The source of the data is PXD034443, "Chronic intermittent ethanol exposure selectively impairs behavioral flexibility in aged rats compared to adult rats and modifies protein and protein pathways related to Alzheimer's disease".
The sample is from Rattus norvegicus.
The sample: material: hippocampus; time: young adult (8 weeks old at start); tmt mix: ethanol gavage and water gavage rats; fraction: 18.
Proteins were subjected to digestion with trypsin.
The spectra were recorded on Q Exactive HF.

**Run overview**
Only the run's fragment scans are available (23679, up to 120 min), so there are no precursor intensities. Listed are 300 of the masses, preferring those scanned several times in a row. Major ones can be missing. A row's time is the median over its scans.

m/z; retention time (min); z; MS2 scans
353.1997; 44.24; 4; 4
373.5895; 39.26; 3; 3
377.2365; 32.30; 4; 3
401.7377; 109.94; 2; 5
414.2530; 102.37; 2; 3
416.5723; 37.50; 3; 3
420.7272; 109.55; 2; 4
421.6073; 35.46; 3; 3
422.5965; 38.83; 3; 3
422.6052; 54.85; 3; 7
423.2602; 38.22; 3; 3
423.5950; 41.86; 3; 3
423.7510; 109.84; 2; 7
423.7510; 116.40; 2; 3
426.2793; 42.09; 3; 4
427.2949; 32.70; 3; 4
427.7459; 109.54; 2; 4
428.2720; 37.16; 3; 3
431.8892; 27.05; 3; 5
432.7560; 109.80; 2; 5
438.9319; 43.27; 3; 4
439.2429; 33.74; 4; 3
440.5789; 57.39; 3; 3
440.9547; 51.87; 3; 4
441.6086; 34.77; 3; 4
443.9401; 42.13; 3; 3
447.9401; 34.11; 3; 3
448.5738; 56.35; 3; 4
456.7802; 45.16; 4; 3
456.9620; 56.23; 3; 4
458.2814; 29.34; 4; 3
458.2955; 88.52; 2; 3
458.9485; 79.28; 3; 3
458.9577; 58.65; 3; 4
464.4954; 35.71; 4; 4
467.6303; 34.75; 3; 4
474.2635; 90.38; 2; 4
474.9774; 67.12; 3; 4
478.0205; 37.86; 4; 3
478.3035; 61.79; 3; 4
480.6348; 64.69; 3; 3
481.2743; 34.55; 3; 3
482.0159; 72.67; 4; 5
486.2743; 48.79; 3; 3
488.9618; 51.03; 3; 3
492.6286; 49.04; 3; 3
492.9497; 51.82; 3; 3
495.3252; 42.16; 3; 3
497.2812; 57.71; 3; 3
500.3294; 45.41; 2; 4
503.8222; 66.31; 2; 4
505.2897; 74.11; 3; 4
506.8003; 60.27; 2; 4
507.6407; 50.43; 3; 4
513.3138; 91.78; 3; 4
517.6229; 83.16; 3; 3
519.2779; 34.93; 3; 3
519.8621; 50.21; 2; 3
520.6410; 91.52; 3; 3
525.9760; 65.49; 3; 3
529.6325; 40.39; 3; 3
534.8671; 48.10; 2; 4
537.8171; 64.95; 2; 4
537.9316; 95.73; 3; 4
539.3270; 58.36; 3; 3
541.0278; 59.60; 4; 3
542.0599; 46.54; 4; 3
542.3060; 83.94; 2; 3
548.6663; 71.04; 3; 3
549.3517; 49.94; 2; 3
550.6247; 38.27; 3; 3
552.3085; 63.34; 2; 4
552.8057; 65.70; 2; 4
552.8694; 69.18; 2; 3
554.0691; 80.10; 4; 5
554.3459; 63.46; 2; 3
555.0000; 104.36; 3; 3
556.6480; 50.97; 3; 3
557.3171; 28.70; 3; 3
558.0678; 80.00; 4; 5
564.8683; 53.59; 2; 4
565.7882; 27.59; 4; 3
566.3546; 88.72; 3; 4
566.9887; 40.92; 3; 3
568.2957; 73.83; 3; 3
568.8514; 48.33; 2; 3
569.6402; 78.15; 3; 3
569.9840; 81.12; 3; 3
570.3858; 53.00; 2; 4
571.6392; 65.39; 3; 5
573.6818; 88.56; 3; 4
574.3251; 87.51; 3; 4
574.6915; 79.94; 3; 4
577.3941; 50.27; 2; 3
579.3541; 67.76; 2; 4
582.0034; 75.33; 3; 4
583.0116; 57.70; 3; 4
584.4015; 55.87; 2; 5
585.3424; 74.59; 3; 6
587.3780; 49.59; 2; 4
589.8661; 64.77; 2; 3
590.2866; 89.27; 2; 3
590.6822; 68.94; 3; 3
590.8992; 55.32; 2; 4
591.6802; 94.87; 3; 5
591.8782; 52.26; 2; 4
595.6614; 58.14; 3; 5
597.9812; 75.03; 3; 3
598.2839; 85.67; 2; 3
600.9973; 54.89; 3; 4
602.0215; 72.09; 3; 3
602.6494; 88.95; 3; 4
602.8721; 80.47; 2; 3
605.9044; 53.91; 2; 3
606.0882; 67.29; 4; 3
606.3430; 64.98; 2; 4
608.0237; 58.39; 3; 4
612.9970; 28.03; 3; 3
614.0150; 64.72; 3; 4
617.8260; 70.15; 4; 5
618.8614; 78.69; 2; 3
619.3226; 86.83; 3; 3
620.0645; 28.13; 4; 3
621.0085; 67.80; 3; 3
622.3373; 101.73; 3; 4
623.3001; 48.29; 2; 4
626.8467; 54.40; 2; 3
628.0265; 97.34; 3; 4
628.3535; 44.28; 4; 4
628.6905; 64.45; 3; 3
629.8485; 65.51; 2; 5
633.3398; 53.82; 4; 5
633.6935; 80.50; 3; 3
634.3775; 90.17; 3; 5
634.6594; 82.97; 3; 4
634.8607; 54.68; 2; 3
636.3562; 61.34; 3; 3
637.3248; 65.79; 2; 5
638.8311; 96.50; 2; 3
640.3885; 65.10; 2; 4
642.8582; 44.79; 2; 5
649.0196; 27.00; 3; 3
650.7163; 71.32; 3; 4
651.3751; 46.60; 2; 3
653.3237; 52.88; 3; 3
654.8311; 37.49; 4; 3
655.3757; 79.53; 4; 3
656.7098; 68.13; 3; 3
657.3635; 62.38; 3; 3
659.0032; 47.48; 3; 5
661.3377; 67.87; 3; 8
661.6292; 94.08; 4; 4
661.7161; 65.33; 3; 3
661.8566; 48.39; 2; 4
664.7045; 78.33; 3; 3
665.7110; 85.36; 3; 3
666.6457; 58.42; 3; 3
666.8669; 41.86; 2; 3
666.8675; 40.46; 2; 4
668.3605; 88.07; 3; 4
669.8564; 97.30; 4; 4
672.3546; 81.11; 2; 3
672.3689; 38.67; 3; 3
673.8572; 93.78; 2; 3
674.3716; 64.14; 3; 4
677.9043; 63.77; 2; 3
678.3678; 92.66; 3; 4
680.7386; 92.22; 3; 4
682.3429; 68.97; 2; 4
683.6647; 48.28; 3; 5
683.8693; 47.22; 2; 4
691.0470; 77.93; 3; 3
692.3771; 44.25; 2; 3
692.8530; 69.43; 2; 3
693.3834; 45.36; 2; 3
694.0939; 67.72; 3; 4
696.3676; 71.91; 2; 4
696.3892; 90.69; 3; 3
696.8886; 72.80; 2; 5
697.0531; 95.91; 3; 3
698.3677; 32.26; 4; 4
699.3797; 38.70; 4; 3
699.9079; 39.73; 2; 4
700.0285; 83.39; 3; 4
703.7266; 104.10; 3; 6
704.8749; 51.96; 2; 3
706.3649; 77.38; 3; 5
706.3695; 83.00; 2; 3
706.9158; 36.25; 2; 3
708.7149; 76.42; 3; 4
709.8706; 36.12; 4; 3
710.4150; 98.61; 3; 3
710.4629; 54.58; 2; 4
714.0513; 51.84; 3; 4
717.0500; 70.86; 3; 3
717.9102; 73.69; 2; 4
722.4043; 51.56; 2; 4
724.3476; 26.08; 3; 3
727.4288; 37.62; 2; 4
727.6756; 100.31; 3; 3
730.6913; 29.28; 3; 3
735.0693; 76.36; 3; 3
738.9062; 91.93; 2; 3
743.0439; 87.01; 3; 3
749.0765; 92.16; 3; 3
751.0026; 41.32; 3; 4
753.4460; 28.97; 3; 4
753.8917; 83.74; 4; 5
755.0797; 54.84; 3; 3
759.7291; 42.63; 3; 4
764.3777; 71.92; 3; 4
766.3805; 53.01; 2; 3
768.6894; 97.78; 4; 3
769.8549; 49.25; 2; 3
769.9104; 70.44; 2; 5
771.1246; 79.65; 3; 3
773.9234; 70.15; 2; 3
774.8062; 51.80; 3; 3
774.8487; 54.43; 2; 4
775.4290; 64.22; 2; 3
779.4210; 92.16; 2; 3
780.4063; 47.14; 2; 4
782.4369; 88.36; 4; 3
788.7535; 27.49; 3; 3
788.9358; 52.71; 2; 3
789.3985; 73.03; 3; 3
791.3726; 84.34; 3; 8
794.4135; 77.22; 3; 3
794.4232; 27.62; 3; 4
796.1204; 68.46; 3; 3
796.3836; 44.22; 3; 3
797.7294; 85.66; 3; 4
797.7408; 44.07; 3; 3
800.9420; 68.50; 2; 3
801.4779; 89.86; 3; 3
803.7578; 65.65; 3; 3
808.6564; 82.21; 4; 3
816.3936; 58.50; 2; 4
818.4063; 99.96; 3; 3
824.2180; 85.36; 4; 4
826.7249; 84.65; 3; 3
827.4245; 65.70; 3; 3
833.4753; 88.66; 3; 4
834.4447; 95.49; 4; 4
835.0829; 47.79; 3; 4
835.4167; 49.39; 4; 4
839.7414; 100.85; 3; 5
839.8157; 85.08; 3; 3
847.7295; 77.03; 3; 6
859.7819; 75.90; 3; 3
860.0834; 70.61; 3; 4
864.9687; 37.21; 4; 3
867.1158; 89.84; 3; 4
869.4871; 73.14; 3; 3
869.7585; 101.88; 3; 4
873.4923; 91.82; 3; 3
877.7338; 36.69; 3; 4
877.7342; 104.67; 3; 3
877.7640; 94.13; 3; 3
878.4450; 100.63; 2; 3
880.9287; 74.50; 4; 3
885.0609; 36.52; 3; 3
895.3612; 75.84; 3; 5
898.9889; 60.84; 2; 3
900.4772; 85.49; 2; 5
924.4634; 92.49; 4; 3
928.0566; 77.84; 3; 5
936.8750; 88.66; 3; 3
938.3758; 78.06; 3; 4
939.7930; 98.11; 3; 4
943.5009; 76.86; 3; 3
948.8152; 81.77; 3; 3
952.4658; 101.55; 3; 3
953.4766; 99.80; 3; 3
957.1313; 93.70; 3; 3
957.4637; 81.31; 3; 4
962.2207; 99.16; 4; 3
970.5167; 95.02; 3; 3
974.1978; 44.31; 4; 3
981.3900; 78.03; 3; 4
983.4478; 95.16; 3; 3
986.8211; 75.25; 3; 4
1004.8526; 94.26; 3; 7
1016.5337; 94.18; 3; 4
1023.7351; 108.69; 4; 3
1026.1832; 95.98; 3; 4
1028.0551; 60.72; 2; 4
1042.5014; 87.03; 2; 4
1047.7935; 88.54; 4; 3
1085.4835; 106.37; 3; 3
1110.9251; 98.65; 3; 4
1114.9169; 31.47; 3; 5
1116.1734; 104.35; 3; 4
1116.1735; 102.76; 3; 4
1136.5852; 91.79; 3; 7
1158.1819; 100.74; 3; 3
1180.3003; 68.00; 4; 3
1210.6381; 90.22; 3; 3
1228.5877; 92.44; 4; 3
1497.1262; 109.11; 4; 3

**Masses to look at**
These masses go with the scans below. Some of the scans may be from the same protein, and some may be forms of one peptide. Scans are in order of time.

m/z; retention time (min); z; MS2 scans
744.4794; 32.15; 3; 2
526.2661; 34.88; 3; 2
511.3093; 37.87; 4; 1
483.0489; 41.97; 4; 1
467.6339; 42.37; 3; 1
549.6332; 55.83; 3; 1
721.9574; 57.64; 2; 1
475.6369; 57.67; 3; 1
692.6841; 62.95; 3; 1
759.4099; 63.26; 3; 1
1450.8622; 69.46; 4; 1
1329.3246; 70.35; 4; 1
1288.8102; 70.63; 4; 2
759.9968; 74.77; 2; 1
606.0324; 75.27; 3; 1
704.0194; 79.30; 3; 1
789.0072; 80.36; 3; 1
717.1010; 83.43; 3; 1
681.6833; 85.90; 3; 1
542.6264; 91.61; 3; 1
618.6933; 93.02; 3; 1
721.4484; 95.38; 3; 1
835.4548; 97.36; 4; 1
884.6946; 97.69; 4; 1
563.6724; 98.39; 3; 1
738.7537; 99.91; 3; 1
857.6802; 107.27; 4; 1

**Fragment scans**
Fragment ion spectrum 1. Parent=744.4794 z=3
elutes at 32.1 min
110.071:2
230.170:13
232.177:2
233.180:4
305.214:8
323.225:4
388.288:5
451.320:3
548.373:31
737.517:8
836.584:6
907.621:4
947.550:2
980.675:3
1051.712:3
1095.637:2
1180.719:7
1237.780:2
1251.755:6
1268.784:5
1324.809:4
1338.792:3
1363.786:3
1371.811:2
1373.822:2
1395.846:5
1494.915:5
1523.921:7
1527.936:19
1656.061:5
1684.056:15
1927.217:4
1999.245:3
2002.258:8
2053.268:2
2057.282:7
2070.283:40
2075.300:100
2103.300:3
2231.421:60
Interpreted peaks: cleaved tag at 305.214 | y1 at 451.320 | y2 at 548.373 | b1 at 737.517 | b2 at 836.584 | b3 at 907.621 | y3 at 980.675 | y4 at 1051.712 | b6 at 1180.719 | y6 at 1237.780 | b7 at 1251.755 | y7 at 1324.809 | y8 at 1395.846 | y9 at 1494.915 | a8 at 1656.061 | b8 at 1684.056 | prec at 2231.421
Candidate: [TMTpro]-K[TMTpro]VASGEAK[TMTpro]PK[TMTpro] [99%]

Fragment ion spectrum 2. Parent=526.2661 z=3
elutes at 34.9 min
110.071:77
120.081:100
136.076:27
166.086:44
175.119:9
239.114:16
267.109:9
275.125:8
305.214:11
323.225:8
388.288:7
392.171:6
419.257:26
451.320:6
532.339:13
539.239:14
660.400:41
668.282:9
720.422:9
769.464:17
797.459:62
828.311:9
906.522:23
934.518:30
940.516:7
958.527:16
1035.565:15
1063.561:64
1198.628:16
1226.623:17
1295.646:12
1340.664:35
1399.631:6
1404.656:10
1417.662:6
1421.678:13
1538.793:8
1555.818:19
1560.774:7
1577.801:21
Interpreted peaks: imm H at 110.071 | imm F at 120.081 | imm Y at 136.076 | y1 at 166.086 | int. HE-28 at 239.114 | int. HE at 267.109 | int. HH at 275.125 | cleaved tag at 305.214 | b1 at 419.257 | b2 at 532.339 | b3 at 660.400 | a4 at 769.464 | b4 at 797.459 | a5 at 906.522 | b5 at 934.518 | a6 at 1035.565 | b6 at 1063.561 | a7 at 1198.628 | b7 at 1226.623 | b8 at 1340.664
Candidate: [TMTpro]-NLQHHEYNAF [99%]

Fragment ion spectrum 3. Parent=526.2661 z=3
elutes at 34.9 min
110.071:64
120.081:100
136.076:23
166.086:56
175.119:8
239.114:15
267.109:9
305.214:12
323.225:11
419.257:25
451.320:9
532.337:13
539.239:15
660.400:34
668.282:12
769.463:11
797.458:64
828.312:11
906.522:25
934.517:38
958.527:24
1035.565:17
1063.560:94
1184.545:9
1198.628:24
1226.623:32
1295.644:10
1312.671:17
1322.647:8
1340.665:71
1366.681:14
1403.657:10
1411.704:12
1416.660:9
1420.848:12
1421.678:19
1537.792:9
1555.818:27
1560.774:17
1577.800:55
The same precursor as scan 2 and at about the same time. Shared peaks include scan 2's b2, b3, b4, b5, b6, b7, b8 and y1.
Interpreted peaks: imm H at 110.071 | imm F at 120.081 | imm Y at 136.076 | y1 at 166.086 | int. HE-28 at 239.114 | int. HE at 267.109 | cleaved tag at 305.214 | b1 at 419.257 | b2 at 532.337 | b3 at 660.400 | a4 at 769.463 | b4 at 797.458 | a5 at 906.522 | b5 at 934.517 | a6 at 1035.565 | b6 at 1063.560 | a7 at 1198.628 | b7 at 1226.623 | a8 at 1312.671 | b8-18 at 1322.647 | b8 at 1340.665 | b9 at 1411.704
Candidate: [TMTpro]-NLQHHEYNAF [99%]

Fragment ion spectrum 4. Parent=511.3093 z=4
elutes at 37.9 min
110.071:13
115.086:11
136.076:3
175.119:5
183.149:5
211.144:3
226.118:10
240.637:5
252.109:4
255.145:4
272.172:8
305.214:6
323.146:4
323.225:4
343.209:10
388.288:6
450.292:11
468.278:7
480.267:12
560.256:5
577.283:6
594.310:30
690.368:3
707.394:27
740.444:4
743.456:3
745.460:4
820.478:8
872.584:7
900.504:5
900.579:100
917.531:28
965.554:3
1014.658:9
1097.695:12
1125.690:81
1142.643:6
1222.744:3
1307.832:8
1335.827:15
Interpreted peaks: imm H at 110.071 | imm Y at 136.076 | y1 at 175.119 | int. PL-28 at 183.149 | int. PL at 211.144 | int. PQ at 226.118 | y4^2+ at 240.637 | int. NH at 252.109 | y2-17 at 255.145 | y2 at 272.172 | cleaved tag at 305.214 | int. NHA at 323.146 | y3 at 343.209 | b1 at 468.278 | y4 at 480.267 | y5-17 at 577.283 | y5 at 594.310 | y6-17 at 690.368 | y6 at 707.394 | y7 at 820.478 | a2 at 872.584 | y8-17 at 900.504 | b2 at 900.579 | y8 at 917.531 | a4 at 1097.695 | b4 at 1125.690 | y10 at 1142.643 | b5 at 1222.744 | a6 at 1307.832 | b6 at 1335.827
Candidate: [TMTpro]-YK[TMTpro]PQPLINHAPR [99%]

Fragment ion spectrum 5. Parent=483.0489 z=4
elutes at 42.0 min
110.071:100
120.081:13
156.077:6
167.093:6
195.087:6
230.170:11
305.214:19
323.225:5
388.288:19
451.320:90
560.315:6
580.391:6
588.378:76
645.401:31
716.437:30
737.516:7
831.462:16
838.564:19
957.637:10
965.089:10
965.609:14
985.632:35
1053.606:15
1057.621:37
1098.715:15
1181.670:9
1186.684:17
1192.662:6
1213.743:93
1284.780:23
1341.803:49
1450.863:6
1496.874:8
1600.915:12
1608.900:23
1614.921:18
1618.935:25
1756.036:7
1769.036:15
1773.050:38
Interpreted peaks: imm H at 110.071 | imm F at 120.081 | int. GH-28 at 167.093 | int. GH at 195.087 | cleaved tag at 305.214 | y1 at 451.320 | y2 at 588.378 | y3 at 645.401 | y4 at 716.437 | b1 at 737.516 | y5 at 831.462 | b2 at 838.564 | a3 at 957.637 | prec^2+ at 965.089 | b3 at 985.632 | b4 at 1098.715 | y8 at 1192.662 | b5 at 1213.743 | b6 at 1284.780 | b7 at 1341.803
Candidate: [TMTpro]-K[TMTpro]TFLDAGHK[TMTpro] [99%]

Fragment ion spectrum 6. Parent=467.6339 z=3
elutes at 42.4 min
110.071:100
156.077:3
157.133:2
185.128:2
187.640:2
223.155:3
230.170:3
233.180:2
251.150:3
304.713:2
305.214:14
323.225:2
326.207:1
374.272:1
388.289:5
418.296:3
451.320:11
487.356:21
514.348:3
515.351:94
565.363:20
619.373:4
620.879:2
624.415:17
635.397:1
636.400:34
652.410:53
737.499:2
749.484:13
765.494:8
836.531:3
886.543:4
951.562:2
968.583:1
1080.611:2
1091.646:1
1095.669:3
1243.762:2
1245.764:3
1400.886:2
Interpreted peaks: imm H at 110.071 | int. LA-28 at 157.133 | int. LA at 185.128 | int. LH-28 at 223.155 | int. LH at 251.150 | cleaved tag at 305.214 | a1 at 374.272 | y1 at 451.320 | a2 at 487.356 | b2 at 515.351 | y2 at 565.363 | y3-17 at 619.373 | a3 at 624.415 | y3 at 636.400 | b3 at 652.410 | a4 at 737.499 | y4 at 749.484 | b4 at 765.494 | b5 at 836.531 | y5 at 886.543 | prec at 1400.886
Candidate: [TMTpro]-PLHLANK[TMTpro] [99%]

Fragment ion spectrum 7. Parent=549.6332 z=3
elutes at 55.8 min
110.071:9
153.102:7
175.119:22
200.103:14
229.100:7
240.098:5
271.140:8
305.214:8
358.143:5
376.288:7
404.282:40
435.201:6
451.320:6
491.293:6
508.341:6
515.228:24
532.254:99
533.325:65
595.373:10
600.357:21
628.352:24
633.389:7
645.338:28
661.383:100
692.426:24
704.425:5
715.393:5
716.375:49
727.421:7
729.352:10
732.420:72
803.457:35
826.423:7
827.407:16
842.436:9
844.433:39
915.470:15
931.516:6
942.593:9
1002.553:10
Interpreted peaks: y1 at 175.119 | int. QA at 200.103 | int. PM at 229.100 | int. QAA at 271.140 | cleaved tag at 305.214 | int. PME at 358.143 | a1 at 376.288 | b1 at 404.282 | y3 at 435.201 | y4-17 at 515.228 | y4 at 532.254 | b2 at 533.325 | a3 at 633.389 | y5 at 645.338 | b3 at 661.383 | a4 at 704.425 | b4-17 at 715.393 | y6 at 716.375 | b4 at 732.420 | b5 at 803.457 | y7-18 at 826.423 | y7-17 at 827.407 | y7 at 844.433 | y8 at 915.470 | b6 at 931.516 | b7 at 1002.553
Candidate: [TMTpro]-VEQAAQAIPMER [99%]

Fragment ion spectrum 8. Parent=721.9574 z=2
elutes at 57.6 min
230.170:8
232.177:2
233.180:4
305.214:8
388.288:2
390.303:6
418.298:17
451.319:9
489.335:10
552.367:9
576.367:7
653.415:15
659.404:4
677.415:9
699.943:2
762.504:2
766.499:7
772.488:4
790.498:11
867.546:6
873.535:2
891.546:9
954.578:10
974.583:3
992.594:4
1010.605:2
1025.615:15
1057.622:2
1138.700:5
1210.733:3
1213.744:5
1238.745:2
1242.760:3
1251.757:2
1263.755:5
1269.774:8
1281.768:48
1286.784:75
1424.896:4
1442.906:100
Interpreted peaks: cleaved tag at 305.214 | a1 at 390.303 | b1 at 418.298 | y1 at 451.319 | b2 at 489.335 | y2 at 552.367 | b3 at 576.367 | y3 at 653.415 | b4-18 at 659.404 | b4 at 677.415 | a5 at 762.504 | y4 at 766.499 | b5-18 at 772.488 | b5 at 790.498 | y5 at 867.546 | b6-18 at 873.535 | b6 at 891.546 | y6 at 954.578 | b7-18 at 974.583 | b7 at 992.594 | y7 at 1025.615 | prec at 1442.906
Candidate: [TMTpro]-LASTLTTK[TMTpro] [99%]

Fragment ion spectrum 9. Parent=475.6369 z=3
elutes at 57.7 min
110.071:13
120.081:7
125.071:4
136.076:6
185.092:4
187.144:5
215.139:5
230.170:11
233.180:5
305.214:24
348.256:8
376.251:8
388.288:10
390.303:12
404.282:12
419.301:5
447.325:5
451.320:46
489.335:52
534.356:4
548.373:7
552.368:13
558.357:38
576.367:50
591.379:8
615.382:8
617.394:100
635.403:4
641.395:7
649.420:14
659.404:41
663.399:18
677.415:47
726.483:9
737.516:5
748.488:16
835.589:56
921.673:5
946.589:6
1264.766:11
Against scan 8, the neutral mass is about 18.01 Da lighter. The peaks in common include scan 8's b2, b3, b4, y1 and y2. Moved by the same mass: scan 8's y3 to 635.403, y4 to 748.488.
Interpreted peaks: int. T[Dehydrated]T at 185.092 | int. TL-28 at 187.144 | int. TL at 215.139 | cleaved tag at 305.214 | a1 at 390.303 | y1 at 451.320 | b2 at 489.335 | y2-18 at 534.356 | a3 at 548.373 | y2 at 552.368 | b3-18 at 558.357 | b3 at 576.367 | y3-18 at 617.394 | y3 at 635.403 | a4 at 649.420 | b4-18 at 659.404 | b4 at 677.415 | y4 at 748.488
Candidate: [TMTpro]-LASTLT[Dehydrated]TK[TMTpro] [85%]

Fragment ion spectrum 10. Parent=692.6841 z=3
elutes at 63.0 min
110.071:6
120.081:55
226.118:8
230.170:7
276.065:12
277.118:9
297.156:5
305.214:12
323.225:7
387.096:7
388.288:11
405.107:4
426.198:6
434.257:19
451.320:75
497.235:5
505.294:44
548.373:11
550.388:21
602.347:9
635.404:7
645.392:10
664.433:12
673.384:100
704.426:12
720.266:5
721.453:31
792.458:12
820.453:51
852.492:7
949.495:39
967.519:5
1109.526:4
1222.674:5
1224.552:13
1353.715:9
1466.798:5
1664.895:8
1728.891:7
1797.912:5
Interpreted peaks: imm F at 120.081 | int. C[Carbamidomethyl]D at 276.065 | int. FE at 277.118 | cleaved tag at 305.214 | int. EC[Carbamidomethyl]D-18 at 387.096 | int. EC[Carbamidomethyl]D at 405.107 | b1 at 434.257 | y1 at 451.320 | b2 at 505.294 | y2 at 550.388 | b3 at 602.347 | a4 at 645.392 | y3 at 664.433 | b4 at 673.384 | y4-17 at 704.426 | int. PAFEC[Carbamidomethyl]D at 720.266 | y4 at 721.453 | a5 at 792.458 | b5 at 820.453 | y5 at 852.492 | b6 at 949.495 | y6 at 967.519 | b7 at 1109.526 | b8 at 1224.552
Candidate: [TMTpro]-EAPAFEC[Carbamidomethyl]DMGNVK[TMTpro] [99%]

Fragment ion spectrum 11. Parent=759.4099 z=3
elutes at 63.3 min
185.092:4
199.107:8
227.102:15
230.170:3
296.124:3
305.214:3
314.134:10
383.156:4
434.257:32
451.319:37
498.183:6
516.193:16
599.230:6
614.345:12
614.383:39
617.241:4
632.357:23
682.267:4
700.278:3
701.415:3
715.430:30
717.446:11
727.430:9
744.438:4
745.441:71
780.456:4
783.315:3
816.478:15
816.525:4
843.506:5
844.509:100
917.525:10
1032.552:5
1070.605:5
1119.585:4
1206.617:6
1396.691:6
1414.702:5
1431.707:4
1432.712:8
Interpreted peaks: int. PT at 199.107 | int. PE at 227.102 | int. PES-18 at 296.124 | cleaved tag at 305.214 | int. PES at 314.134 | b1 at 434.257 | y1 at 451.319 | int. PESSD at 516.193 | b3-18 at 614.345 | y2 at 614.383 | int. PESSDT at 617.241 | b3 at 632.357 | y3 at 715.430 | a4 at 717.446 | b4-18 at 727.430 | b4 at 745.441 | y4 at 816.478 | b5 at 844.509 | y5 at 917.525 | y6 at 1032.552 | b7 at 1070.605 | y7 at 1119.585 | y8 at 1206.617 | y10-18 at 1414.702 | y10 at 1432.712
Candidate: [TMTpro]-EPTLVPESSDTTTYK[TMTpro] [99%]

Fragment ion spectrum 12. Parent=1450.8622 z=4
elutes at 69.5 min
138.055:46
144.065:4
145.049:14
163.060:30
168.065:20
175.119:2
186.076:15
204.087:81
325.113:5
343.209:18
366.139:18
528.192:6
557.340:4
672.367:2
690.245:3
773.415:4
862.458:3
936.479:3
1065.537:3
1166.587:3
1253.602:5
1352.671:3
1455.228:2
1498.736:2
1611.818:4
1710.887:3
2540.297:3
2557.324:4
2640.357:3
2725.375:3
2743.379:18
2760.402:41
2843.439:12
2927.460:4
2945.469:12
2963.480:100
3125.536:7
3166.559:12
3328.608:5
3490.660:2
Interpreted peaks: HexNAc fragment oxonium at 138.055 | HexNAc fragment oxonium at 144.065 | HexNAc-2H2O oxonium at 168.065 | y1 at 175.119 | HexNAc-H2O oxonium at 186.076 | HexNAc oxonium at 204.087 | y3 at 343.209 | HexHexNAc oxonium at 366.139 | Hex2HexNAc oxonium at 528.192 | y5 at 557.340 | y6 at 672.367 | y7 at 773.415 | b6 at 862.458 | y8 at 936.479 | Y0 at 2557.324 | Y1 at 2760.402 | Y2 at 2963.480 | Y3 at 3125.536
Candidate: [TMTpro]-ESGANVTGFQLVNYTDTIPAR with an N-glycan of about 3243 Da, composition not settled [90%]

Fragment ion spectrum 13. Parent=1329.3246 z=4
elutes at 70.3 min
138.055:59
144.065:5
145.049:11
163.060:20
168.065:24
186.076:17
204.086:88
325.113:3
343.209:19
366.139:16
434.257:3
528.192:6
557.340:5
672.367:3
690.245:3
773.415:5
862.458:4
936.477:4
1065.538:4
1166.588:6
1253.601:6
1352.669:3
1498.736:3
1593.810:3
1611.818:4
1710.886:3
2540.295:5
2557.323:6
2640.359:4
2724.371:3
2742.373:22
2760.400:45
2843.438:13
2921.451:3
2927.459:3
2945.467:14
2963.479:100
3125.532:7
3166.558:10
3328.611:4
Interpreted peaks: HexNAc fragment oxonium at 138.055 | HexNAc fragment oxonium at 144.065 | HexNAc-2H2O oxonium at 168.065 | HexNAc-H2O oxonium at 186.076 | HexNAc oxonium at 204.086 | y3 at 343.209 | HexHexNAc oxonium at 366.139 | b1 at 434.257 | Hex2HexNAc oxonium at 528.192 | y5 at 557.340 | y6 at 672.367 | y7 at 773.415 | b6 at 862.458 | y8 at 936.477 | Y0 at 2557.323 | Y1 at 2760.400 | Y2 at 2963.479 | Y3 at 3125.532
Candidate: [TMTpro]-ESGANVTGFQLVNYTDTIPAR, glycosylated (about 2757 Da of glycan, composition uncertain) [90%]

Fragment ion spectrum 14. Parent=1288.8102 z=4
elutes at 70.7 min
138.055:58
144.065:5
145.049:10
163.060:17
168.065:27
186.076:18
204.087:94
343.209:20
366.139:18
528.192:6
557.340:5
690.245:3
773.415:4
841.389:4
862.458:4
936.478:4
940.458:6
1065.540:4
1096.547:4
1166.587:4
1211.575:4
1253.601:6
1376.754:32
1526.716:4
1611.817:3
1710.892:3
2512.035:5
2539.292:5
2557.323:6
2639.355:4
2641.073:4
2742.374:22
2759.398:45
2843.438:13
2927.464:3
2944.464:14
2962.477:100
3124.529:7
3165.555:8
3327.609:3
Interpreted peaks: no assignments
Candidate: unassigned

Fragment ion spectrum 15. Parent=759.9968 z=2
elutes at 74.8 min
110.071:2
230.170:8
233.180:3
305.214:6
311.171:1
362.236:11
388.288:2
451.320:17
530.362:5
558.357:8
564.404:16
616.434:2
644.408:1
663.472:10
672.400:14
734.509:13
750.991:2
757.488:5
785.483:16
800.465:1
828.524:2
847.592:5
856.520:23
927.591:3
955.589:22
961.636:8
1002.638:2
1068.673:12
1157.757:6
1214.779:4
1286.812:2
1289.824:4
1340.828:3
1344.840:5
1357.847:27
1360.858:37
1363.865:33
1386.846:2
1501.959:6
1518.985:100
Interpreted peaks: cleaved tag at 305.214 | int. PVN at 311.171 | b1 at 362.236 | y1 at 451.320 | a3 at 530.362 | b3 at 558.357 | y2 at 564.404 | a4 at 644.408 | y3 at 663.472 | b4 at 672.400 | y4 at 734.509 | prec-18^2+ at 750.991 | a5 at 757.488 | b5 at 785.483 | a6 at 828.524 | y5 at 847.592 | b6 at 856.520 | a7 at 927.591 | b7 at 955.589 | y6 at 961.636 | b8 at 1068.673 | y8 at 1157.757 | prec at 1518.985
Candidate: [TMTpro]-GPVNLAVLK[TMTpro] [99%]

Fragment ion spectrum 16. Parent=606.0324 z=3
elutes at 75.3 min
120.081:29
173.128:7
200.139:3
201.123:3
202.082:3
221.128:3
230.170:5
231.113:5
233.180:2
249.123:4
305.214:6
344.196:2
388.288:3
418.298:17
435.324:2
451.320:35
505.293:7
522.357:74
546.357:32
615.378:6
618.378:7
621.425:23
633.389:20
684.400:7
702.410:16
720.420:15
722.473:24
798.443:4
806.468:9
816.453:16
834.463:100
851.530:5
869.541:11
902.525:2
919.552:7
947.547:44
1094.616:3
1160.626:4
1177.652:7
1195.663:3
Interpreted peaks: imm F at 120.081 | int. TV-28 at 173.128 | int. TV at 201.123 | int. SN at 202.082 | int. FT-28 at 221.128 | int. FT-18 at 231.113 | int. FT at 249.123 | cleaved tag at 305.214 | b1 at 418.298 | y1 at 451.320 | y2 at 522.357 | b2 at 546.357 | b3-18 at 615.378 | y3 at 621.425 | b3 at 633.389 | b4-18 at 702.410 | b4 at 720.420 | y4 at 722.473 | a5 at 806.468 | b5-18 at 816.453 | b5 at 834.463 | y5-18 at 851.530 | y5 at 869.541 | a6 at 919.552 | b6 at 947.547 | b7 at 1094.616 | b8-18 at 1177.652 | b8 at 1195.663
Candidate: [TMTpro]-LQSSNIFTVAK[TMTpro] [99%]

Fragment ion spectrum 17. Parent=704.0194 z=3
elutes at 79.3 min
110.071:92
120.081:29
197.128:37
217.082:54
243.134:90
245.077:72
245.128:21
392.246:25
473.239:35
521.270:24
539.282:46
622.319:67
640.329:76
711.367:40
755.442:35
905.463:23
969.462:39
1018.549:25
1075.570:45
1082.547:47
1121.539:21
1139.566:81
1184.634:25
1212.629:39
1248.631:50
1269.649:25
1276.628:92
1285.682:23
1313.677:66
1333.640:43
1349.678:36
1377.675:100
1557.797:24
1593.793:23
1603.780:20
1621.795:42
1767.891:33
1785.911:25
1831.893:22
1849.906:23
Interpreted peaks: imm H at 110.071 | imm F at 120.081 | int. DE-28 at 217.082 | y2-18 at 243.134 | int. DE at 245.077 | int. PF at 245.128 | b1 at 392.246 | int. PFLD at 473.239 | b2-18 at 521.270 | b2 at 539.282 | b3-18 at 622.319 | b3 at 640.329 | b4 at 711.367 | b7-64 at 905.463 | b7 at 969.462 | b8-64 at 1018.549 | b9-64 at 1075.570 | b8 at 1082.547 | b9 at 1139.566 | b10-64 at 1212.629 | a10 at 1248.631 | b10 at 1276.628 | b11-64 at 1313.677 | a11 at 1349.678 | b11 at 1377.675 | b13-64 at 1557.797 | a13 at 1593.793 | b13-18 at 1603.780 | b13 at 1621.795 | b15-64 at 1785.911 | b15-18 at 1831.893 | b15 at 1849.906
Candidate: [TMTpro]-SM[Oxidation]TASGNLGHTPFLDEL [99%]

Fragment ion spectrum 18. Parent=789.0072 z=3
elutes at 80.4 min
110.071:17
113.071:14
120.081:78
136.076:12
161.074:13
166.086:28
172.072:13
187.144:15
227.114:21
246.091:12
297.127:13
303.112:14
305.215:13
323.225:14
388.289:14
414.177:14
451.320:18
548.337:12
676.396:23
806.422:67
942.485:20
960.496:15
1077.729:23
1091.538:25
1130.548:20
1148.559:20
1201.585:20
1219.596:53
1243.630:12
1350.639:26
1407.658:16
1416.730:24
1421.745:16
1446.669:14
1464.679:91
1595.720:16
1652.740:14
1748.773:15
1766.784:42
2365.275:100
Interpreted peaks: imm F at 120.081 | y1 at 166.086 | int. GGG at 172.072 | int. GMG at 246.091 | y2 at 297.127 | int. GGMG at 303.112 | cleaved tag at 305.215 | int. K[TMTpro]D at 548.337 | b4 at 806.422 | b6-18 at 942.485 | b6 at 960.496 | b7 at 1091.538 | b8-18 at 1130.548 | b8 at 1148.559 | b9-18 at 1201.585 | b9 at 1219.596 | b10 at 1350.639 | b11 at 1407.658 | b12-18 at 1446.669 | b12 at 1464.679 | b13 at 1595.720 | b14 at 1652.740 | b16-18 at 1748.773 | b16 at 1766.784
Candidate: EEK[TMTpro]DPGMGAMGGMGGGMGGGMF [99%]

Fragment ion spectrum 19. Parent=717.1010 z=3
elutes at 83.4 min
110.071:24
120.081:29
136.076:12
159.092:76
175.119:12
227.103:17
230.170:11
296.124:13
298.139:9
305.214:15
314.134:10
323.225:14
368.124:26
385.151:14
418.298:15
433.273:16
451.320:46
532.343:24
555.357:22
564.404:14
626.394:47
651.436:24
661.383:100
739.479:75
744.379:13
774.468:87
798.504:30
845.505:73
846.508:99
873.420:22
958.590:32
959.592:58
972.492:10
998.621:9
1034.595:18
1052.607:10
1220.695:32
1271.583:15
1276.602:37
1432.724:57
Interpreted peaks: imm H at 110.071 | imm F at 120.081 | int. PES-18 at 296.124 | cleaved tag at 305.214 | int. PES at 314.134 | b1 at 418.298 | y1 at 451.320 | b2 at 555.357 | y2 at 564.404 | b3 at 626.394 | y3 at 651.436 | b4 at 739.479 | y4 at 798.504 | y6 at 998.621 | b7-18 at 1034.595 | b7 at 1052.607 | b9-18 at 1220.695
Candidate: [TMTpro]-IHALPESVSIFSLK[TMTpro] [99%]

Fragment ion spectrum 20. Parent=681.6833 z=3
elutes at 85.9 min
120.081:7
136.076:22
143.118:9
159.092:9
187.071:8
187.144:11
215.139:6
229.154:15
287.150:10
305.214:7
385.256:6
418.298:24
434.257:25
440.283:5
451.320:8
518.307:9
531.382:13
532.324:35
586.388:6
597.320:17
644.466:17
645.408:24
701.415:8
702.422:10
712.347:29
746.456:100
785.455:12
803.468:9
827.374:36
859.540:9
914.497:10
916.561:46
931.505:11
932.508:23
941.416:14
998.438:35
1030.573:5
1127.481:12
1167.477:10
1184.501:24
Interpreted peaks: imm F at 120.081 | imm Y at 136.076 | int. GE at 187.071 | int. IT-28 at 187.144 | int. IT at 215.139 | y2 at 229.154 | cleaved tag at 305.214 | y3 at 385.256 | b1 at 434.257 | int. TIFR at 518.307 | y4 at 532.324 | b2 at 597.320 | y5 at 645.408 | b3 at 712.347 | y6 at 746.456 | b4 at 827.374 | y7 at 859.540 | y8 at 916.561 | b5 at 941.416 | b6 at 998.438 | b7 at 1127.481 | b8-17 at 1167.477 | b8 at 1184.501
Candidate: [TMTpro]-EYDDNGEGITIFRPL [99%]

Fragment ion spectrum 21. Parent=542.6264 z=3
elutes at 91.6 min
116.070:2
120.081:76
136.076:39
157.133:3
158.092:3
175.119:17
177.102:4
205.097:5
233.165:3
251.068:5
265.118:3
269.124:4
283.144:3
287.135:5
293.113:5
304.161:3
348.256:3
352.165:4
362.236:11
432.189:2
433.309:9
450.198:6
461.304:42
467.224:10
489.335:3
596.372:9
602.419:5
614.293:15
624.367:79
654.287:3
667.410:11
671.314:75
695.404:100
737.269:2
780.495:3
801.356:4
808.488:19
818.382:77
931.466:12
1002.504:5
Interpreted peaks: imm F at 120.081 | imm Y at 136.076 | y1-17 at 158.092 | y1 at 175.119 | int. FG-28 at 177.102 | int. FG at 205.097 | int. YE-28 at 265.118 | y2-17 at 287.135 | int. YE at 293.113 | y2 at 304.161 | int. FGF at 352.165 | b1 at 362.236 | a2 at 433.309 | y3-17 at 450.198 | b2 at 461.304 | y3 at 467.224 | a3 at 596.372 | y4 at 614.293 | b3 at 624.367 | y5-17 at 654.287 | a4 at 667.410 | y5 at 671.314 | b4 at 695.404 | a5 at 780.495 | y6-17 at 801.356 | b5 at 808.488 | y6 at 818.382 | y7 at 931.466 | y8 at 1002.504
Candidate: [TMTpro]-GVYAIFGFYER [99%]

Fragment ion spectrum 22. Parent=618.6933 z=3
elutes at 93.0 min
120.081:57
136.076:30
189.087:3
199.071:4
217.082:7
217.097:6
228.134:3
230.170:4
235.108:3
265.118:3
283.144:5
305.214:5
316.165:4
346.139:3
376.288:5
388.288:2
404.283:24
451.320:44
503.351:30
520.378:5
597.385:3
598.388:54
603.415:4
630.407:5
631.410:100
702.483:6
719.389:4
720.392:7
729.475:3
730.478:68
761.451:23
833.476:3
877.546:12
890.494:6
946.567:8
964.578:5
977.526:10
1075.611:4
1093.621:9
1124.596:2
Interpreted peaks: imm F at 120.081 | imm Y at 136.076 | int. SE-28 at 189.087 | int. SE-18 at 199.071 | int. SE at 217.082 | int. FS-18 at 217.097 | int. VQ at 228.134 | int. FS at 235.108 | cleaved tag at 305.214 | a1 at 376.288 | b1 at 404.283 | y1 at 451.320 | b2 at 503.351 | y2 at 598.388 | a3 at 603.415 | b3 at 631.410 | a4 at 702.483 | b4 at 730.478 | y3 at 761.451 | b5 at 877.546 | y4 at 890.494 | b6-18 at 946.567 | b6 at 964.578 | y5 at 977.526 | b7-18 at 1075.611 | b7 at 1093.621 | y6 at 1124.596
Candidate: [TMTpro]-VVQVFSEYFK[TMTpro] [99%]

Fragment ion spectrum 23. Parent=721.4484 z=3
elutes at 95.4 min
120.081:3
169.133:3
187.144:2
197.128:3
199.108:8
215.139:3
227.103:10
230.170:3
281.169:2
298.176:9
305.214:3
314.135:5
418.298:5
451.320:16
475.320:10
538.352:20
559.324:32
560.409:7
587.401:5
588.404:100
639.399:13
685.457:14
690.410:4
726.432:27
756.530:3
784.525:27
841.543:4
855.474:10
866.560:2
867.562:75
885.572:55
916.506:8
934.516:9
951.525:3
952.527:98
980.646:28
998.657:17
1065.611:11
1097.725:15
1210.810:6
Interpreted peaks: int. PV-28 at 169.133 | int. TI-28 at 187.144 | int. PV at 197.128 | int. PE-28 at 199.108 | int. TI at 215.139 | int. PE at 227.103 | int. PVT at 298.176 | cleaved tag at 305.214 | int. PES at 314.135 | b1 at 418.298 | y1 at 451.320 | b2 at 475.320 | y2 at 538.352 | a3 at 560.409 | b3 at 588.404 | y3 at 639.399 | b4 at 685.457 | y4 at 726.432 | a5 at 756.530 | b5 at 784.525 | y5 at 855.474 | b6-18 at 867.562 | b6 at 885.572 | y6-18 at 934.516 | y6 at 952.527 | b7-18 at 980.646 | b7 at 998.657 | y7 at 1065.611 | b8 at 1097.725 | b9 at 1210.810
Candidate: [TMTpro]-LGIPVTIVLPESTSK[TMTpro] [99%]

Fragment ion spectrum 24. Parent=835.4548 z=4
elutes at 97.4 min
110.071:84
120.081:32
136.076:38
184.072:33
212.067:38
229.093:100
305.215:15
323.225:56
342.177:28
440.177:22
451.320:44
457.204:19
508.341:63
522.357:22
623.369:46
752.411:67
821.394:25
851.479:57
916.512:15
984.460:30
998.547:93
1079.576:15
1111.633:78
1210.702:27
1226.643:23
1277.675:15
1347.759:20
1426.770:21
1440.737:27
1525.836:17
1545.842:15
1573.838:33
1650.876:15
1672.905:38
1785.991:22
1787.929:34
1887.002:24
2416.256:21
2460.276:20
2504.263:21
Interpreted peaks: imm H at 110.071 | imm F at 120.081 | imm Y at 136.076 | cleaved tag at 305.215 | y1 at 451.320 | y2 at 508.341 | y3 at 623.369 | y4 at 752.411 | y5 at 851.479 | y6 at 998.547 | y7 at 1111.633 | y8 at 1210.702 | y9 at 1347.759
Candidate: [TMTpro]-NNIDVFYFSTLYPLHVLFVEDGK[TMTpro] [90%]

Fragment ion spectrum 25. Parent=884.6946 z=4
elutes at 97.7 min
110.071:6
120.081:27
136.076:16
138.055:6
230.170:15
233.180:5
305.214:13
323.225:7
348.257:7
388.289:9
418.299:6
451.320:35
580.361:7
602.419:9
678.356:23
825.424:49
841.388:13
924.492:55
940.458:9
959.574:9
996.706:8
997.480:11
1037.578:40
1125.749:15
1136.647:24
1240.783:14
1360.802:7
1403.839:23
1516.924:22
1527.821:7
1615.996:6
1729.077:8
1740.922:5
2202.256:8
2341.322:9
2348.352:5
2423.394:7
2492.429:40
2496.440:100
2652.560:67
Interpreted peaks: imm F at 120.081 | imm Y at 136.076 | cleaved tag at 305.214 | b1 at 418.299 | y1 at 451.320 | y2 at 580.361 | b3 at 602.419 | b6 at 959.574
Candidate: [TMTpro]-LAILEDYADPFDVQETGEGSGGTSGAAEK[TMTpro] [60%]

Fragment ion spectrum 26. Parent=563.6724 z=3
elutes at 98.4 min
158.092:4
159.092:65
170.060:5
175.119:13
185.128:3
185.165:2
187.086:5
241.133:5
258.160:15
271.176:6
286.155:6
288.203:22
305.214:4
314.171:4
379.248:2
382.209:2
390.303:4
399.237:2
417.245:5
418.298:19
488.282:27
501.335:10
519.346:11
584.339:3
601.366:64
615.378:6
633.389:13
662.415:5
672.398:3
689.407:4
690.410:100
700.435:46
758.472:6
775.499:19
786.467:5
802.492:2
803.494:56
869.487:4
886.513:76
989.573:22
Interpreted peaks: y1-17 at 158.092 | imm W at 159.092 | y1 at 175.119 | int. LA at 185.128 | int. WV-28 at 258.160 | y2-17 at 271.176 | int. WV at 286.155 | y2 at 288.203 | cleaved tag at 305.214 | int. LAE at 314.171 | a1 at 390.303 | y3-18 at 399.237 | y3 at 417.245 | b1 at 418.298 | y4 at 488.282 | b2-18 at 501.335 | b2 at 519.346 | y5-17 at 584.339 | y5 at 601.366 | b3-18 at 615.378 | b3 at 633.389 | a4 at 662.415 | b4-18 at 672.398 | b4 at 690.410 | y6 at 700.435 | a5 at 775.499 | b5-17 at 786.467 | b5 at 803.494 | y7-17 at 869.487 | y7 at 886.513 | b6 at 989.573
Candidate: [TMTpro]-LTNGIWVLAELR [99%]

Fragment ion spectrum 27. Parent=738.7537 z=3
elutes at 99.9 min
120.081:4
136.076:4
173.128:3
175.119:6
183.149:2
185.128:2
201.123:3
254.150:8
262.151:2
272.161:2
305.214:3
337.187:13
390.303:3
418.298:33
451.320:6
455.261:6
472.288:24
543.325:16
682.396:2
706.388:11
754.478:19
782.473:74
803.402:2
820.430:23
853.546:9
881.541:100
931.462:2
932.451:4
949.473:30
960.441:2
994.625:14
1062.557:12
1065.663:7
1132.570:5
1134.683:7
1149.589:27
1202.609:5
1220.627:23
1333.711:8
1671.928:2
Interpreted peaks: imm Y at 136.076 | int. SL-28 at 173.128 | y1 at 175.119 | int. IA at 185.128 | int. SL at 201.123 | int. IAS-18 at 254.150 | y2 at 262.151 | int. IAS at 272.161 | cleaved tag at 305.214 | a1 at 390.303 | b1 at 418.298 | y4-17 at 455.261 | y4 at 472.288 | y5 at 543.325 | y6 at 706.388 | a5 at 754.478 | b5 at 782.473 | y7-17 at 803.402 | y7 at 820.430 | a6 at 853.546 | b6 at 881.541 | y8-18 at 931.462 | y8-17 at 932.451 | y8 at 949.473 | b7 at 994.625 | y9 at 1062.557 | b8 at 1065.663 | y10-17 at 1132.570 | b9-18 at 1134.683 | y10 at 1149.589 | y11-18 at 1202.609 | y11 at 1220.627 | y12 at 1333.711 | b13 at 1671.928
Candidate: [TMTpro]-LPN[Ammonia-loss]GLVIASLENYAPLSR [70%]

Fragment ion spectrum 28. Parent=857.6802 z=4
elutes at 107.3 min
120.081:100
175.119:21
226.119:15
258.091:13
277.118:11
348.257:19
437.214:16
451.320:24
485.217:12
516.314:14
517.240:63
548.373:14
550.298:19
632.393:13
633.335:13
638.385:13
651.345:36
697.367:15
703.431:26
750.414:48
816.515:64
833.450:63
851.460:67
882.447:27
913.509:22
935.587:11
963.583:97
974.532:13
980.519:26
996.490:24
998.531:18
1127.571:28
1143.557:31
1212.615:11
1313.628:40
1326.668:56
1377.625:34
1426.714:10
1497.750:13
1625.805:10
Interpreted peaks: imm F at 120.081 | y1 at 175.119 | int. FE at 277.118 | y3 at 437.214 | b3 at 550.298 | b4-18 at 633.335 | b4 at 651.345 | y5 at 697.367 | b5 at 750.414 | b6-18 at 833.450 | b6 at 851.460 | y7 at 882.447 | b7-18 at 980.519 | y8 at 996.490 | b7 at 998.531 | b8 at 1127.571 | y9 at 1143.557 | y11-64 at 1313.628 | b10 at 1326.668 | y11 at 1377.625 | y12-64 at 1426.714 | y13-64 at 1497.750 | y14-64 at 1625.805
Candidate: [TMTpro]-GMGTVTFEQAIEAVQAISM[Oxidation]FNGQFLFDR [99%]

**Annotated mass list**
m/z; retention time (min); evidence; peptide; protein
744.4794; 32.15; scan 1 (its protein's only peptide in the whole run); [TMTpro]-K[TMTpro]VASGEAK[TMTpro]PK[TMTpro]; H1-5 (rests on one peptide)
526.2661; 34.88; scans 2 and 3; [TMTpro]-NLQHHEYNAF; Ndufv3
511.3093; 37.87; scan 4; [TMTpro]-YK[TMTpro]PQPLINHAPR; Cdk17
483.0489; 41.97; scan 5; [TMTpro]-K[TMTpro]TFLDAGHK[TMTpro]; Pdia3
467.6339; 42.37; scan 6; [TMTpro]-PLHLANK[TMTpro]; Pdia3
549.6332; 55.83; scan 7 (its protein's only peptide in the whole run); [TMTpro]-VEQAAQAIPMER; Aplp1 (rests on one peptide)
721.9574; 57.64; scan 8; [TMTpro]-LASTLTTK[TMTpro]; Uqcrc2
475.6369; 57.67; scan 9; [TMTpro]-LASTLT[Dehydrated]TK[TMTpro]; Uqcrc2
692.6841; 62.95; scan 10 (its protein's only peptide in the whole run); [TMTpro]-EAPAFEC[Carbamidomethyl]DMGNVK[TMTpro]; Tecpr2 (rests on one peptide)
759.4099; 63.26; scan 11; [TMTpro]-EPTLVPESSDTTTYK[TMTpro]; Ndufv3
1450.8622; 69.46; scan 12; [TMTpro]-ESGANVTGFQLVNYTDTIPAR with an N-glycan of about 3243 Da, composition not settled; Gria1
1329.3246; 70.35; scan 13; [TMTpro]-ESGANVTGFQLVNYTDTIPAR with an N-glycan of about 2757 Da, composition not settled; Gria1
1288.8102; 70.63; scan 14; unlabelled; -
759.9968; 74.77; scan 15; [TMTpro]-GPVNLAVLK[TMTpro]; a variant or close relative of Gria1
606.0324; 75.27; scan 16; [TMTpro]-LQSSNIFTVAK[TMTpro]; Ap1b1
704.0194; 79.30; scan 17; [TMTpro]-SM[Oxidation]TASGNLGHTPFLDEL; Uqcrc2
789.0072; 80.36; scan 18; EEK[TMTpro]DPGMGAMGGMGGGMGGGMF; Hspd1
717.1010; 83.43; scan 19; [TMTpro]-IHALPESVSIFSLK[TMTpro]; Cdk17
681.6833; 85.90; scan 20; [TMTpro]-EYDDNGEGITIFRPL; Pdia3
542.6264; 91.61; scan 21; [TMTpro]-GVYAIFGFYER; Gria1
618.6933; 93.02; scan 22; [TMTpro]-VVQVFSEYFK[TMTpro]; Ap1m1
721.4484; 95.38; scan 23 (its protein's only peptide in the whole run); [TMTpro]-LGIPVTIVLPESTSK[TMTpro]; Sdsl (rests on one peptide)
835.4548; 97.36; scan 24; [TMTpro]-NNIDVFYFSTLYPLHVLFVEDGK[TMTpro]; Ap1b1
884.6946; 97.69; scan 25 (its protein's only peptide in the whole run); [TMTpro]-LAILEDYADPFDVQETGEGSGGTSGAAEK[TMTpro] (uncertain); Shf, if the peptide is right (rests on one peptide)
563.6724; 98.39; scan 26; [TMTpro]-LTNGIWVLAELR; Ap1b1
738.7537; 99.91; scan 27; [TMTpro]-LPN[Ammonia-loss]GLVIASLENYAPLSR (uncertain); Uqcrc2, if the peptide is right
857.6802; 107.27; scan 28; [TMTpro]-GMGTVTFEQAIEAVQAISM[Oxidation]FNGQFLFDR; Myef2

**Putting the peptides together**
- Scans 2, 3 and 11: 2 peptides of NADH:ubiquinone oxidoreductase subunit V3 (Ndufv3, G3V644). These scans cover residues 408-432 of its 458 residues.
- Scans 4 and 19: 2 peptides of Cyclin-dependent kinase 17 (Cdk17, O35831). These scans cover residues 430-441 and 480-493 of its 523 residues.
- Scans 5, 6 and 20: 3 peptides of Protein disulfide-isomerase A3 (Pdia3, P11598). These scans cover residues 195-214 and 288-296 of its 505 residues.
- Scans 8, 9 and 17: 2 peptides of Cytochrome b-c1 complex subunit 2, mitochondrial (Uqcrc2, P32551). These scans cover residues 84-91 and 436-452 of its 452 residues. Scan 27 may belong here too.
- Scans 12, 13, 15 and 21: 3 peptides of Glutamate receptor 1 (Gria1, P19490) or of its close relatives.
- Scans 16, 24 and 26: 3 peptides of AP-1 complex subunit beta-1 (Ap1b1, P52303). These scans cover residues 821-843, 880-890 and 905-916 of its 949 residues.